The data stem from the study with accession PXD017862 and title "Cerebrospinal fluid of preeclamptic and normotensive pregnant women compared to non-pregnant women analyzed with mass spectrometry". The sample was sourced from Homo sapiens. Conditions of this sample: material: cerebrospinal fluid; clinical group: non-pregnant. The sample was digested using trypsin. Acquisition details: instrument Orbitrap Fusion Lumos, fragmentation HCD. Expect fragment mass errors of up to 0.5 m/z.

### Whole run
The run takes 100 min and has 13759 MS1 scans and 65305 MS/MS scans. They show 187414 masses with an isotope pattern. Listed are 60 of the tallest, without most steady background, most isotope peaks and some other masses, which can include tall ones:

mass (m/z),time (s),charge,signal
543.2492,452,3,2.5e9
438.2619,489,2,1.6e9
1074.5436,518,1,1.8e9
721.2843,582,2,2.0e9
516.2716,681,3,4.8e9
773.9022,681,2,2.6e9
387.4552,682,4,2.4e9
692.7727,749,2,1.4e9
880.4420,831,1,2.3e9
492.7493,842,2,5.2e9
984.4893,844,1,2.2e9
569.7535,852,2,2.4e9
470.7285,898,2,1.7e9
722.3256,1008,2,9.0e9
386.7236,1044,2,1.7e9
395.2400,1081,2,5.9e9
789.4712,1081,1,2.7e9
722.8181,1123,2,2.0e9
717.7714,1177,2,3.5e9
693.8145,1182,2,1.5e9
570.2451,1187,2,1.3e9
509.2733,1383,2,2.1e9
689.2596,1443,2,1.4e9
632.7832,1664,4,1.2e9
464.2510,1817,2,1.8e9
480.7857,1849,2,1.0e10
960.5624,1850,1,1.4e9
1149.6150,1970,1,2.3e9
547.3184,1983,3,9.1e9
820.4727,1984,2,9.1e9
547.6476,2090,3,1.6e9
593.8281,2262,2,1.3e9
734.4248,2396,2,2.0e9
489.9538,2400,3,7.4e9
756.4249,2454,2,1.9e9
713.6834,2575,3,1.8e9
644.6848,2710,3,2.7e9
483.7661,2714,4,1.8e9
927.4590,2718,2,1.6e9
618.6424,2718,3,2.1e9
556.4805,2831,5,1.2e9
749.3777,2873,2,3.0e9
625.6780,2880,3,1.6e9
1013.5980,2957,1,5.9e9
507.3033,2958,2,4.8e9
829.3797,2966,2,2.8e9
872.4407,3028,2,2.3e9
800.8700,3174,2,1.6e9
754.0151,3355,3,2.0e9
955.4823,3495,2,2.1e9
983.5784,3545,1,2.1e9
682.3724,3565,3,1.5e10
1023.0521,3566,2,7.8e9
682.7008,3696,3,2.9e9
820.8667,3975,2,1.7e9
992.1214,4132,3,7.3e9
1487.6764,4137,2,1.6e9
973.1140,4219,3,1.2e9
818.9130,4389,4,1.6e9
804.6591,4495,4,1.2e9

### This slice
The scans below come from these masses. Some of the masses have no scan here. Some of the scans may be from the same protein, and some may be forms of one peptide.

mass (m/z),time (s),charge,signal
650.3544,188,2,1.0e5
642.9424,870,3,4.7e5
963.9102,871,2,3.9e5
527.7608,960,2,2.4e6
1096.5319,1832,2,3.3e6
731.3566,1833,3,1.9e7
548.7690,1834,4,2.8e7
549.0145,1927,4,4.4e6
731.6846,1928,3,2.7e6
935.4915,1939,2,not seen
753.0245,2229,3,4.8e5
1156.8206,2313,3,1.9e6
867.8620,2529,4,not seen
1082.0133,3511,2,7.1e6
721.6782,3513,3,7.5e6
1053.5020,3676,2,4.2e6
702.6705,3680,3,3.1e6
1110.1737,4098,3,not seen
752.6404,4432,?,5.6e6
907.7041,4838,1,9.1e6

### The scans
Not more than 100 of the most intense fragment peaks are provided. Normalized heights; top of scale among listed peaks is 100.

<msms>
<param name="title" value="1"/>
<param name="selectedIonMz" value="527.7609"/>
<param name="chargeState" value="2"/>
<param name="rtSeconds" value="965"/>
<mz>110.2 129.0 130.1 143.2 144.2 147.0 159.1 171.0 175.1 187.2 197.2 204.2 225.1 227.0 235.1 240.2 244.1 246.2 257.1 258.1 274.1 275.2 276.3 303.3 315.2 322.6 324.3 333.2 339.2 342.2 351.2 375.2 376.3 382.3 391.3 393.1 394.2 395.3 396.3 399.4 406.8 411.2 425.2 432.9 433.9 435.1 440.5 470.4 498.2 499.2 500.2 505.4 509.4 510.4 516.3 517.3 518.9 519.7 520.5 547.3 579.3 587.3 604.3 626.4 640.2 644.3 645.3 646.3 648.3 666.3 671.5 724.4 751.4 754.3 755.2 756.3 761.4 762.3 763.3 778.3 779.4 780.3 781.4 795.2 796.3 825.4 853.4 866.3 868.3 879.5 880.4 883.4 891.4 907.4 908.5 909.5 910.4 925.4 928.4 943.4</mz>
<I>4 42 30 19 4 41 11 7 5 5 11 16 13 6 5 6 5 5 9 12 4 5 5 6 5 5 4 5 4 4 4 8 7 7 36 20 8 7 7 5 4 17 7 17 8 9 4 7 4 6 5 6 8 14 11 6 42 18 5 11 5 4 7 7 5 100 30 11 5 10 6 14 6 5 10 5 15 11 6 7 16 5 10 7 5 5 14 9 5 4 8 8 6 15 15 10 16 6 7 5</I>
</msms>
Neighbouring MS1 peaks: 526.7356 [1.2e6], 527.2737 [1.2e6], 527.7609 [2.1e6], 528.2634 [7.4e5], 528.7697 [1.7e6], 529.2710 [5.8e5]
Sequence: WSHPPSCIK
Assignment confidence: 0.99
Assigned peaks: imm(H) 110.2 | y(1)-H2O 129.0 | y(1) 147.0 | a(2) 246.2 | b(2) 274.1 | y(7)^2 391.3 | b(3)-H2O 393.1 | b(3)-H2O 13C 394.2 | b(3) 411.2 | p-H2O^2 518.9 | y(5) 547.3 | b(5)-H2O 587.3 | y(6)-H2O 626.4 | y(6) 644.3 | y(6) 13C 645.3 | y(7) 781.4 | b(7) 795.2 | y(8) 868.3

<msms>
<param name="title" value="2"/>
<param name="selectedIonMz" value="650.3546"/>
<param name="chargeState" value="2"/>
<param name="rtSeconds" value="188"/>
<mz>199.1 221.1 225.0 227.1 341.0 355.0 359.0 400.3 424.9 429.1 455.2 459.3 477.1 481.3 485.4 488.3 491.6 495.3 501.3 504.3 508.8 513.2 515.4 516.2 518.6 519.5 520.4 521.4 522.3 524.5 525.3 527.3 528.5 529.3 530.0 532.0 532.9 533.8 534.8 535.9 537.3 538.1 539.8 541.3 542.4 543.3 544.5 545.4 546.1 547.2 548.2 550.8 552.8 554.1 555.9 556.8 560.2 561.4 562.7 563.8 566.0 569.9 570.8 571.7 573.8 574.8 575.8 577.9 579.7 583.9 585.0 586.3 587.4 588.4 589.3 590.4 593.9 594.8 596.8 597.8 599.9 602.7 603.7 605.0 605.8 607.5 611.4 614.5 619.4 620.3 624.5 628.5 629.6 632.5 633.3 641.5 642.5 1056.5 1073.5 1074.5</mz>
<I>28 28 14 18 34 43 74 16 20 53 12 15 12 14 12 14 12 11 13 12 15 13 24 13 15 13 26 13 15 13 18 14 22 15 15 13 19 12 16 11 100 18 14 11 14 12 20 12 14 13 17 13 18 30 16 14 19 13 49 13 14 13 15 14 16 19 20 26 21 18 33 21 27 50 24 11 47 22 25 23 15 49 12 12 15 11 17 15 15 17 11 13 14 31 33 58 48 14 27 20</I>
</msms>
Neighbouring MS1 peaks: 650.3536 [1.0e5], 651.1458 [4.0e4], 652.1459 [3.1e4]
Sequence: IINSNKDDRPK
Assignment confidence: 0.95
Assigned peaks: a(2) 199.1 | b(2) 227.1 | b(3) 341.0 | y(3) or a(4) 400.3 | y(4) 515.4 | y(9)^2 537.3 | y(10)^2 593.9 | p-H2O^2 641.5 | b(9) 1056.5 | y(9) 1073.5 | y(9) 13C 1074.5

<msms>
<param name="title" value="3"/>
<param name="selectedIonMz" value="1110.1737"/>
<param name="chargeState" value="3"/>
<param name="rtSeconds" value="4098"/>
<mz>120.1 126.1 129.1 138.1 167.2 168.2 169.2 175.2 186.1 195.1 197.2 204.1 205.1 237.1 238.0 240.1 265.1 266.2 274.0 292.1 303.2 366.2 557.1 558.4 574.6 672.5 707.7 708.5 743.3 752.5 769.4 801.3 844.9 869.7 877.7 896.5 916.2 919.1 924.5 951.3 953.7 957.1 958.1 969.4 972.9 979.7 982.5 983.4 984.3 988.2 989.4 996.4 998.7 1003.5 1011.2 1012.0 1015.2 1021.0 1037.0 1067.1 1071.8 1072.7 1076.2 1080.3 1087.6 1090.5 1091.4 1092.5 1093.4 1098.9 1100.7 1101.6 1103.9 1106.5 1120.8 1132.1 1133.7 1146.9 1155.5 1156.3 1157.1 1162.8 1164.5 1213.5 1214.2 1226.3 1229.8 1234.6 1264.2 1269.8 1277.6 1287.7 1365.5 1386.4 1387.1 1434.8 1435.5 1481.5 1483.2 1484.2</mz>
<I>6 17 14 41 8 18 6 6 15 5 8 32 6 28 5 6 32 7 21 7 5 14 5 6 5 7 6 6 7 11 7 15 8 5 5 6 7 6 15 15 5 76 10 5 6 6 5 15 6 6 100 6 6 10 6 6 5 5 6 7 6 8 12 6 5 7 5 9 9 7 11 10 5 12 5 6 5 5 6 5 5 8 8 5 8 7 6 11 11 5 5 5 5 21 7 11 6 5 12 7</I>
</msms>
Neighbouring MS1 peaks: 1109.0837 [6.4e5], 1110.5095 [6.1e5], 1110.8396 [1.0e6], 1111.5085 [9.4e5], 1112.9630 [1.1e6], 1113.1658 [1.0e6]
Sequence: TYVPPPFSQDLFTFHADMCQSQNEELQR
Assignment confidence: 0.99
Assigned peaks: imm(F) 120.1 | y(1) 175.2 | a(2) 237.1 | b(2) 265.1 | y(2) 303.2 | b(5) 558.4 | y(14)^2 844.9 | y(24)^3 957.1 | b(17)^2 982.5 | y(25)^3 989.4 | y(8) 1003.5 | y(10) 1234.6 | y(21)^2 1264.2 | y(11) 1365.5 | y(23)^2 1386.4 | y(24)^2 1434.8 | y(25)^2 1483.2

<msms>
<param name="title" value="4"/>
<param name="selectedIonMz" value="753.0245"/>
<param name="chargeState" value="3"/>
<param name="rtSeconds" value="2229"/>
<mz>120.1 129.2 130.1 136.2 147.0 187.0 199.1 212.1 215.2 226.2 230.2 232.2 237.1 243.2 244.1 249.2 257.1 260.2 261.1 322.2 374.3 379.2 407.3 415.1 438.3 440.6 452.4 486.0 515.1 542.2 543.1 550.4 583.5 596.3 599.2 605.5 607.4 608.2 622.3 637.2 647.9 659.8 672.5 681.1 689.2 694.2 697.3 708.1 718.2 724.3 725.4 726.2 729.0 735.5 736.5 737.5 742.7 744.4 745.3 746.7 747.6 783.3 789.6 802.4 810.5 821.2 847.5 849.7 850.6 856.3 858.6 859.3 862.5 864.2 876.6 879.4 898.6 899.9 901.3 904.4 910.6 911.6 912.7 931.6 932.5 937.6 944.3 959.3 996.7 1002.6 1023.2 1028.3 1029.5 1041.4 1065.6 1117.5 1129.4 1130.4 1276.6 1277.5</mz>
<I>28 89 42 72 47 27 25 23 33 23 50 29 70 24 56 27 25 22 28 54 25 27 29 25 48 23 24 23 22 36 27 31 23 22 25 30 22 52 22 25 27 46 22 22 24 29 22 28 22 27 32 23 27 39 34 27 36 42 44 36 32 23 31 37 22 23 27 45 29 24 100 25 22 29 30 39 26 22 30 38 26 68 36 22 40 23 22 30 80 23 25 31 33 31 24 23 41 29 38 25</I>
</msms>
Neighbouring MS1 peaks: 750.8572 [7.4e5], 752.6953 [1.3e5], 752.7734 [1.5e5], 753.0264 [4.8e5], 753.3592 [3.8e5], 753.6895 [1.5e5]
Sequence: KCYFPYLENGYNQNYGRK
Assignment confidence: 0.99
Assigned peaks: imm(F) 120.1 | y(1)-H2O 129.2 | imm(Y) 136.2 | y(1) 147.0 | b(2) 232.2 | b(4) 542.2 | y(9)^2 550.4 | y(10)^2 607.4 | b(10)^2 608.2 | y(5) 637.2 | b(12)^2 746.7 | b(6) 802.4 | y(14)^2 858.6 | y(7)-NH3 862.5 | y(7) 879.4

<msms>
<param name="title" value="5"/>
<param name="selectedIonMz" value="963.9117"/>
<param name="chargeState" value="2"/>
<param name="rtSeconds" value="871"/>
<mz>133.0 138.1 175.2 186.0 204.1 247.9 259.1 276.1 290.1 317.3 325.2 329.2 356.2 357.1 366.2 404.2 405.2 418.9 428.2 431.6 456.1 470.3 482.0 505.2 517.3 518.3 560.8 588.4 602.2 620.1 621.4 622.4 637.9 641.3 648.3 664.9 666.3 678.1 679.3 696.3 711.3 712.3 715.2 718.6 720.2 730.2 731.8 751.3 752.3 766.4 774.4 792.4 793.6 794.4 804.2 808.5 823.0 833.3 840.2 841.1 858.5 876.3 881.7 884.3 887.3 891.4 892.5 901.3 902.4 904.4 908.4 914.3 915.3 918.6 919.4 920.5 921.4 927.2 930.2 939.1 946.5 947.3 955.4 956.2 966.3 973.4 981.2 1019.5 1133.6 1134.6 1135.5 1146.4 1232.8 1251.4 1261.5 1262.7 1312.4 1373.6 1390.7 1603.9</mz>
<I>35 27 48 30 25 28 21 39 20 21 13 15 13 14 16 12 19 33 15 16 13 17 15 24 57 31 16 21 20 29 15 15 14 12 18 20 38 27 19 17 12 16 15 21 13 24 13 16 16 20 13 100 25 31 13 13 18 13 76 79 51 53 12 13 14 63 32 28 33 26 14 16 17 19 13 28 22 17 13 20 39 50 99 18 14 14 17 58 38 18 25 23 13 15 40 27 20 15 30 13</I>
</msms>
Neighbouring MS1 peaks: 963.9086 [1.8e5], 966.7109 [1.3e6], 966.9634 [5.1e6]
Sequence: SC[Carbamidomethyl]C[Carbamidomethyl]EEQNKVNC[Carbamidomethyl]LQ[Deamidated]TR
Assignment confidence: 0.95
Assigned peaks: y(1) 175.2 | b(2) 247.9 | y(2)-NH3 259.1 | y(2) 276.1 | y(3) 405.2 | b(5)-H2O 648.3 | b(5) 666.3 | y(5) 678.1 | a(6) 766.4 | y(6)-H2O 774.4 | y(6) 792.4 | y(6) 13C 793.6 | b(6) 794.4 | y(13)^2 840.2 | y(7) 891.4 | y(7) 13C 892.5 | b(7) 908.4 | y(14)^2 920.5 | p-H2O^2 955.4 | y(8) 1019.5 | y(9) 1133.6 | y(9) 13C 1134.6 | b(9) 1135.5 | y(10) 1261.5 | y(11) 1390.7

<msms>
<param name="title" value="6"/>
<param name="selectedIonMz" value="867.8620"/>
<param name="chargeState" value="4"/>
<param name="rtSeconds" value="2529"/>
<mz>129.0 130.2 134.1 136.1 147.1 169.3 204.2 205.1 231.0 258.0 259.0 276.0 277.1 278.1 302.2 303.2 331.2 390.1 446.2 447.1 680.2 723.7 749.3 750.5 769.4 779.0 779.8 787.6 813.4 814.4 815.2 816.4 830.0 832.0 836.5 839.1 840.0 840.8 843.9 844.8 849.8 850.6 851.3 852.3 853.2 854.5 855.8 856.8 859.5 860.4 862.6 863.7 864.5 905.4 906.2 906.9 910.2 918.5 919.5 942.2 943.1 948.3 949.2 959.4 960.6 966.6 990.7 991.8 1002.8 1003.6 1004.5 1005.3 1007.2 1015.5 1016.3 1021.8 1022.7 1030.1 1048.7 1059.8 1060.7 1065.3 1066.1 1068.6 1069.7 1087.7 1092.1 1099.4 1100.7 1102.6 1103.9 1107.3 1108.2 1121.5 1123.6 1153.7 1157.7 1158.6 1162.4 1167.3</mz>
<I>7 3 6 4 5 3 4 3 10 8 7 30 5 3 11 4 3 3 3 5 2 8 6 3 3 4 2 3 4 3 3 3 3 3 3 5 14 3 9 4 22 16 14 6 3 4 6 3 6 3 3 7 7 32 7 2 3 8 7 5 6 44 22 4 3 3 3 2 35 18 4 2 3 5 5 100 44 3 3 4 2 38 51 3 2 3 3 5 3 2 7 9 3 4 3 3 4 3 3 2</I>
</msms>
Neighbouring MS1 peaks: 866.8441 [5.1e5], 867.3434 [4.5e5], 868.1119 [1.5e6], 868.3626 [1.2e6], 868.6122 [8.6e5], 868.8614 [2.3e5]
Sequence: C[Carbamidomethyl]N[Deamidated]MGYEYSERGDAVC[Carbamidomethyl]TESGWRPLPSC[Carbamidomethyl]EEK
Assignment confidence: 0.90
Assigned peaks: imm(Y) 136.1 | y(1) 147.1 | y(2) or b(2) 276.0 | y(6) 749.3 | y(6) 13C 750.5 | y(23)^3 905.4 | b(16)^2 or y(24)^3 948.3 | y(25)^3 1002.8 | y(26)^3 1021.8 | y(27)^3 or b(27)^3 1065.3 | a(9) 1107.3

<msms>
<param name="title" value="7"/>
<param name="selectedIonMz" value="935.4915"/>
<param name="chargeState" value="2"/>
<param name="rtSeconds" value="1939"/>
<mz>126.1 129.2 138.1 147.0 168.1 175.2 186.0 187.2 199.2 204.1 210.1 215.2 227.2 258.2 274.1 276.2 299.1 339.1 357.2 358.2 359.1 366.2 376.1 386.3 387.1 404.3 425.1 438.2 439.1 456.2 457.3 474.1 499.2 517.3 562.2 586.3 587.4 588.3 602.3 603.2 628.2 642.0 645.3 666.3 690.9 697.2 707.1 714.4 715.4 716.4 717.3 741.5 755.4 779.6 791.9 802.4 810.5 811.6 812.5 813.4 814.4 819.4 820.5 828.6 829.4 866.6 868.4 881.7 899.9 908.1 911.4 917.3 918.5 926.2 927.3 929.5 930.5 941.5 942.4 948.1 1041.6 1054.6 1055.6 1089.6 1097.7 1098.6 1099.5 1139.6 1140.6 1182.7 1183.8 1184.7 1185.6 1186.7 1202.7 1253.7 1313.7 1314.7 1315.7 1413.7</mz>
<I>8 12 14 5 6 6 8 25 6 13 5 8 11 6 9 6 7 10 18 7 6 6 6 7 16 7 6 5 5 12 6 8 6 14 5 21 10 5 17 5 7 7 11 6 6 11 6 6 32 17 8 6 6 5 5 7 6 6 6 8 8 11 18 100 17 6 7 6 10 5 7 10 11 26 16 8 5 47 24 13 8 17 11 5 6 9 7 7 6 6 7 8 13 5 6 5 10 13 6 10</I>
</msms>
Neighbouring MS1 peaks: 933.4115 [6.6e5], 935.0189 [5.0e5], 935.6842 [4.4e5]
Sequence: TLPEC[Carbamidomethyl]SKLPNNVLQEK
Assignment confidence: 0.99
Assigned peaks: y(1)-H2O 129.2 | y(1) 147.0 | a(2) 187.2 | b(2) 215.2 | y(2)-H2O 258.2 | y(2) 276.2 | y(3)-H2O 386.3 | y(3)-NH3 387.1 | y(3) 404.3 | y(4)-H2O 499.2 | y(4) 517.3 | y(12)^2 715.4 | y(14)^2 828.6 | b(8)-H2O 911.4 | b(8) 929.5 | b(8) 13C 930.5 | y(8) 941.5 | y(8) 13C 942.4 | y(9) 1054.6 | y(9) 13C 1055.6 | y(10) 1182.7

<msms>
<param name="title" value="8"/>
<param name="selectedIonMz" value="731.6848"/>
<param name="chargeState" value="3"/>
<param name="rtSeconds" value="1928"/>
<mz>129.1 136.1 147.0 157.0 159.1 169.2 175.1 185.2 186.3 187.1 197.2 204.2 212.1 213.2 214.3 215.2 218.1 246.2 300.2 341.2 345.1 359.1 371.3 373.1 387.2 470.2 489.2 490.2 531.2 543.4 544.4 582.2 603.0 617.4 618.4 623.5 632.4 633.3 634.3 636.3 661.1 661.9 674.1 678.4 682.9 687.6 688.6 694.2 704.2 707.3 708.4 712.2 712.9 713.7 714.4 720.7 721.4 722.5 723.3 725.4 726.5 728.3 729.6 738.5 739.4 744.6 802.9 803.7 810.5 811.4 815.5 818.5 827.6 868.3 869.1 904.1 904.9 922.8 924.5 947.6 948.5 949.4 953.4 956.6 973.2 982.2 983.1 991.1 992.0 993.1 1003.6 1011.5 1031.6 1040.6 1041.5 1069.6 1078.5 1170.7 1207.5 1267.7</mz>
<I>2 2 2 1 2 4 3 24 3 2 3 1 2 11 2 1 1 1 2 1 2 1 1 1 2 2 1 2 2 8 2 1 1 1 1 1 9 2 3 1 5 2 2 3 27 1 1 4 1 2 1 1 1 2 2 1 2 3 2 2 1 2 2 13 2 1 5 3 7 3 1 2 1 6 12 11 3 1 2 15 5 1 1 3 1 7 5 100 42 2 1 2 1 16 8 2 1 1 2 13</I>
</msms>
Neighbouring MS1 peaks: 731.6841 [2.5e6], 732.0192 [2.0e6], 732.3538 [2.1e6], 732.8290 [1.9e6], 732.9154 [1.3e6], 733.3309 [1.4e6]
Sequence: IVSSAMEPDREYHFGQ[Deamidated]AVR
Assignment confidence: 0.95
Assigned peaks: y(1) 175.1 | a(2) 185.2 | b(2) 213.2 | y(5) 531.2 | y(10)^2 632.4 | y(6) 678.4 | y(18)^3 694.2 | y(12)^2 738.5 | y(13)^2 802.9 | y(14)^2 868.3 | y(15)^2 904.1 | y(16)^2 947.6 | y(17)^2 991.1 | y(18)^2 1040.6

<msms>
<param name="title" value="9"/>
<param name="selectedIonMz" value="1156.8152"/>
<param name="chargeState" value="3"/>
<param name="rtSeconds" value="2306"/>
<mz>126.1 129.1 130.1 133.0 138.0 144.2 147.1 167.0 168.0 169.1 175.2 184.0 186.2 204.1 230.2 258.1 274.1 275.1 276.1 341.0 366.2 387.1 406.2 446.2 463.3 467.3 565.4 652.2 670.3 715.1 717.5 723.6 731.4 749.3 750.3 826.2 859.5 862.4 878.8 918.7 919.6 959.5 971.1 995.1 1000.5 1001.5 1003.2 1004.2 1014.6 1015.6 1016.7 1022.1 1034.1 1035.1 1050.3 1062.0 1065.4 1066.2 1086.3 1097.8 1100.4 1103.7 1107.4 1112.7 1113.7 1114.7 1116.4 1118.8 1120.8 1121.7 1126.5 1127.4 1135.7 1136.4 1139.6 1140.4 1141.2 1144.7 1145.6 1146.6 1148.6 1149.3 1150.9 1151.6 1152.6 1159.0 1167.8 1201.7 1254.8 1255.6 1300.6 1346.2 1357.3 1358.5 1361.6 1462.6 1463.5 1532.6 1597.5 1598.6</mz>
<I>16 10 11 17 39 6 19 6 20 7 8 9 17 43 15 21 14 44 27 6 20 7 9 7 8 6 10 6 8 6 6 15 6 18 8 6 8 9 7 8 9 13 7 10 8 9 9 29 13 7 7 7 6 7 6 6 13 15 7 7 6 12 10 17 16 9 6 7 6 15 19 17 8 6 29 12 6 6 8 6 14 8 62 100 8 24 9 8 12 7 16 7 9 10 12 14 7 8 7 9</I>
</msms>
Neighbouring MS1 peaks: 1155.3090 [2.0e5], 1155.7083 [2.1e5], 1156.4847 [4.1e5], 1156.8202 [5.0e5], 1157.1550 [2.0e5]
Sequence: C[Carbamidomethyl]NMGYEYSERGDAVC[Carbamidomethyl]TESGWRPLPSC[Carbamidomethyl]EEK isolated at M+1
Assignment confidence: 0.40
Close rivals: C[Carbamidomethyl]NMGYEYSER[Deamidated]GDAVC[Carbamidomethyl]TESGWRPLPSC[Carbamidomethyl]EEK (0.30); other (0.30)
Assigned peaks (top candidate): a(1) 133.0 | b(2)^2 138.0 | y(1) 147.1 | b(2)-NH3 or y(2)-H2O 258.1 | b(2) 275.1 | y(3)-H2O 387.1 | b(3) 406.2 | b(4)-NH3 446.2 | b(4) 463.3 | y(4) 565.4 | y(5) 652.2 | y(12)^2 723.6 | y(6)-H2O 731.4 | y(6) 749.3 | y(6) 13C 750.3 | y(7) 862.4 | y(15)^2 918.7 | y(8) 959.5 | y(27)^3 1065.4 | b(9)-H2O 1116.4 | y(20)^2 1167.8 | y(23)^2 1357.3 | y(11) 1358.5 | b(12) 1462.6 | b(12) 13C 1463.5 | b(26)^2 1532.6 | y(27)^2 1597.5

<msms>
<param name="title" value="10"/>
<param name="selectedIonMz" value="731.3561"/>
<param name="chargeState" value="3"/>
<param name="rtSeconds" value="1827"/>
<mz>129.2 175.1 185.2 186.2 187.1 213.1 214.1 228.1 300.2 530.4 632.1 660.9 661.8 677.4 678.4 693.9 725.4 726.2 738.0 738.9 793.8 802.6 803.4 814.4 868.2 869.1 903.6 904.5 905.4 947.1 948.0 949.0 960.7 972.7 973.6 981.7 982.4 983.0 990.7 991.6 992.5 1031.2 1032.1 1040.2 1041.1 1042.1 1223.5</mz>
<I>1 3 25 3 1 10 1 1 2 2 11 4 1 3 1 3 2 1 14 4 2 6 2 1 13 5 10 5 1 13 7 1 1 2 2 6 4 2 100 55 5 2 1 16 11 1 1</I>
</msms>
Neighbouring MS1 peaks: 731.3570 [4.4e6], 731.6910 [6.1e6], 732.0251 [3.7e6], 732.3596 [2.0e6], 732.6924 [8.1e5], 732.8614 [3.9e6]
Against scan 8, this peptide measures about 0.99 Da lighter. The peaks in common include that scan's y(12)^2, y(13)^2, y(14)^2, y(15)^2, y(16)^2, y(17)^2, y(18)^2 and y(18)^3.
Sequence: IVSSAMEPDREYHFGQAVR
Assignment confidence: 0.99
Assigned peaks: y(1) 175.1 | a(2) 185.2 | b(2) 213.1 | y(5) 530.4 | y(10)^2 632.1 | y(17)^3 660.9 | y(6) 677.4 | y(6) 13C 678.4 | y(18)^3 693.9 | y(12)^2 738.0 | y(13)^2 802.6 | y(14)^2 868.2 | y(15)^2 903.6 | y(16)^2 947.1 | y(17)^2 990.7 | y(18)^2 1040.2

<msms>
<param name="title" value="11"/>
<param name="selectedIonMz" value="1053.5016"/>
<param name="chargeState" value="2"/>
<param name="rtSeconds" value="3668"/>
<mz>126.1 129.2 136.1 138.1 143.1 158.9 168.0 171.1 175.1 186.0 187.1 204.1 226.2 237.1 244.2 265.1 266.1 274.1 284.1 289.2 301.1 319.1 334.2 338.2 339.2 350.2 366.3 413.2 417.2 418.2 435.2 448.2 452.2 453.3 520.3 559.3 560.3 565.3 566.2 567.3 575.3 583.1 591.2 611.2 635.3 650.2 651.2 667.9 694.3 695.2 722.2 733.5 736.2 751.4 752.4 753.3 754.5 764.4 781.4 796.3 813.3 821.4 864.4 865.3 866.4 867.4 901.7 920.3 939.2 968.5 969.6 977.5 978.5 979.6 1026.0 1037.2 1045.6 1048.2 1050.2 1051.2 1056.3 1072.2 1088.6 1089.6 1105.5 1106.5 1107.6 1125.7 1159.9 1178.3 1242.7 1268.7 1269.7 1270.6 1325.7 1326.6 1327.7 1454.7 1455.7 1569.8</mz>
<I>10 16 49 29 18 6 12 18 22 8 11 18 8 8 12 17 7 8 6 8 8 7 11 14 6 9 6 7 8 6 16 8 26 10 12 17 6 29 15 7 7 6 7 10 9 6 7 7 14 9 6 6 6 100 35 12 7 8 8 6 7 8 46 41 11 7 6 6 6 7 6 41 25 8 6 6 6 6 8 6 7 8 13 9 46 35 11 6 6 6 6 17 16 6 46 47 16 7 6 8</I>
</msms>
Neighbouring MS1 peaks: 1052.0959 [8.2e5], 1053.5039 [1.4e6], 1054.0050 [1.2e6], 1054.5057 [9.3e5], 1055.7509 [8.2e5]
Sequence: AVYTCNEGYQLLGEINYR
Assignment confidence: 0.99
Assigned peaks: imm(Y) 136.1 | a(2) 143.1 | b(2) 171.1 | y(1) 175.1 | b(3) 334.2 | y(2) 338.2 | b(4)-H2O 417.2 | b(4) 435.2 | y(3) 452.2 | y(3) 13C 453.3 | b(5)-H2O 520.3 | y(4) 565.3 | y(5) 694.3 | y(6) 751.4 | y(6) 13C 752.4 | b(7)-NH3 764.4 | b(7) 781.4 | y(7) 864.4 | y(16)^2 968.5 | y(8) 977.5 | y(8) 13C 978.5 | y(9)-NH3 1088.6 | y(9)-NH3 13C 1089.6 | y(9) 1105.5 | y(9) 13C 1106.5 | y(10) 1268.7 | y(10) 13C 1269.7 | y(11) 1325.7 | y(11) 13C 1326.6 | y(12) 1454.7 | y(12) 13C 1455.7

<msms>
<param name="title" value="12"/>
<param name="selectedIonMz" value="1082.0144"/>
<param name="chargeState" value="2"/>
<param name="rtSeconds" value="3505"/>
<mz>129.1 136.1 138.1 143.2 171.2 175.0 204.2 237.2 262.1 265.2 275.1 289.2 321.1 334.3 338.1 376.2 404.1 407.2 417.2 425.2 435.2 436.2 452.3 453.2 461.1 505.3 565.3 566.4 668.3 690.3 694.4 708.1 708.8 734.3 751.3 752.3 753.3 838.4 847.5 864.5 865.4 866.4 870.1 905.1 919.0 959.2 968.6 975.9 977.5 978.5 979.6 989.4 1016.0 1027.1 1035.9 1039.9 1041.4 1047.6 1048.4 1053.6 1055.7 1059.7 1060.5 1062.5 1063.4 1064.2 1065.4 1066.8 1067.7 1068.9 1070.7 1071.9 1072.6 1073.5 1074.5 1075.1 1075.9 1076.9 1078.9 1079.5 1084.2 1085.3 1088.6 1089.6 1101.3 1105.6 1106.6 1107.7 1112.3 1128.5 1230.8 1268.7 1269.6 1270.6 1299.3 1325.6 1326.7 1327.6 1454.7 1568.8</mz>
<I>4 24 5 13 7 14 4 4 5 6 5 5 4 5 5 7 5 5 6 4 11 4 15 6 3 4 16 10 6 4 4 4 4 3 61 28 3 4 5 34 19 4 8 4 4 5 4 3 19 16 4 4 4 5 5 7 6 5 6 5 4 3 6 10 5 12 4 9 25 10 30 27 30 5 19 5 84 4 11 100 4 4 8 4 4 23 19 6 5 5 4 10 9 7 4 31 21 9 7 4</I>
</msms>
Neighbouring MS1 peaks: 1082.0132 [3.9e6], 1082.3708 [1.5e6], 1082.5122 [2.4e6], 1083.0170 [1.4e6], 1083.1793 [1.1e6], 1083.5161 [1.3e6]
Against scan 11, the neutral mass is about 57.03 Da heavier. Recurring here: scan 11's y(5), y(6), y(7), y(8), y(9), y(10), y(11) and y(12). Shifted by that mass: that scan's b(7) to 838.4.
Sequence: AVYTC[Carbamidomethyl]NEGYQLLGEINYR
Assignment confidence: 0.99
Assigned peaks: imm(Y) 136.1 | a(2) 143.2 | b(2) 171.2 | y(1) 175.0 | y(2)-NH3 321.1 | b(3) 334.3 | y(2) 338.1 | a(4) 407.2 | b(4)-H2O 417.2 | b(4) 435.2 | b(4) 13C 436.2 | y(3) 452.3 | y(3) 13C 453.2 | y(4) 565.3 | y(5) 694.4 | y(6)-NH3 734.3 | y(6) 751.3 | y(6) 13C 752.3 | b(7) 838.4 | y(7) 864.5 | y(7) 13C 865.4 | y(8) 977.5 | b(9)-NH3 1041.4 | y(9)-NH3 1088.6 | y(9)-NH3 13C 1089.6 | y(9) 1105.6 | y(9) 13C 1106.6 | y(10) 1268.7 | y(10) 13C 1269.6 | y(11) 1325.6 | y(11) 13C 1326.7 | y(12) 1454.7 | y(13) 1568.8

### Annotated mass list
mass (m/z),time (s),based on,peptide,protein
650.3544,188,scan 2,IINSNKDDRPK,AFM
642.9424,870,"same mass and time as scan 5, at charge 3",SC[Carbamidomethyl]C[Carbamidomethyl]EEQNKVNC[Carbamidomethyl]LQ[Deamidated]TR,AFM
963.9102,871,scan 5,SC[Carbamidomethyl]C[Carbamidomethyl]EEQNKVNC[Carbamidomethyl]LQ[Deamidated]TR,AFM
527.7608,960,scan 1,WSHPPSCIK,CFH
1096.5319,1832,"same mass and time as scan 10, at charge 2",IVSSAMEPDREYHFGQAVR,CFH
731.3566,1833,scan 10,IVSSAMEPDREYHFGQAVR,CFH
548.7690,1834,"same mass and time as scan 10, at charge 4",IVSSAMEPDREYHFGQAVR,CFH
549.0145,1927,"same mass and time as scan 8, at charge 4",IVSSAMEPDREYHFGQ[Deamidated]AVR,CFH
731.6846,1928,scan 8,IVSSAMEPDREYHFGQ[Deamidated]AVR,CFH
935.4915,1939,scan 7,TLPEC[Carbamidomethyl]SKLPNNVLQEK,AFM
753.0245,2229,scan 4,KCYFPYLENGYNQNYGRK,CFH (or a close relative)
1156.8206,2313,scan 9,C[Carbamidomethyl]NMGYEYSERGDAVC[Carbamidomethyl]TESGWRPLPSC[Carbamidomethyl]EEK isolated at M+1 (only a guess),"CFH, if the peptide is right"
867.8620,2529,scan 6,C[Carbamidomethyl]N[Deamidated]MGYEYSERGDAVC[Carbamidomethyl]TESGWRPLPSC[Carbamidomethyl]EEK,CFH
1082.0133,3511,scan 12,AVYTC[Carbamidomethyl]NEGYQLLGEINYR,CFH
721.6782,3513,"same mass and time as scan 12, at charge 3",AVYTC[Carbamidomethyl]NEGYQLLGEINYR,CFH
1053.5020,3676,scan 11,AVYTCNEGYQLLGEINYR,CFH
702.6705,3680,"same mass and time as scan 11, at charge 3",AVYTCNEGYQLLGEINYR,CFH
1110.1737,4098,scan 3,TYVPPPFSQDLFTFHADMCQSQNEELQR,AFM
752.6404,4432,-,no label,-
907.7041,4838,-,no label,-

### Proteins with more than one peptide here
- Scans 1, 4, 6, 8, 10, 11 and 12: 5 peptides of Complement factor H (CFH, P08603). These scans cover residues 110-127, 157-175, 237-265, 388-405 and 978-986 of its 1231 residues. 1 of the peptides could also come from a close relative. Scan 9 may belong here too.
- Scans 2, 3, 5 and 7: 4 peptides of Afamin (AFM, P43652). These scans cover residues 82-97, 191-205, 314-324 and 518-545 of its 599 residues.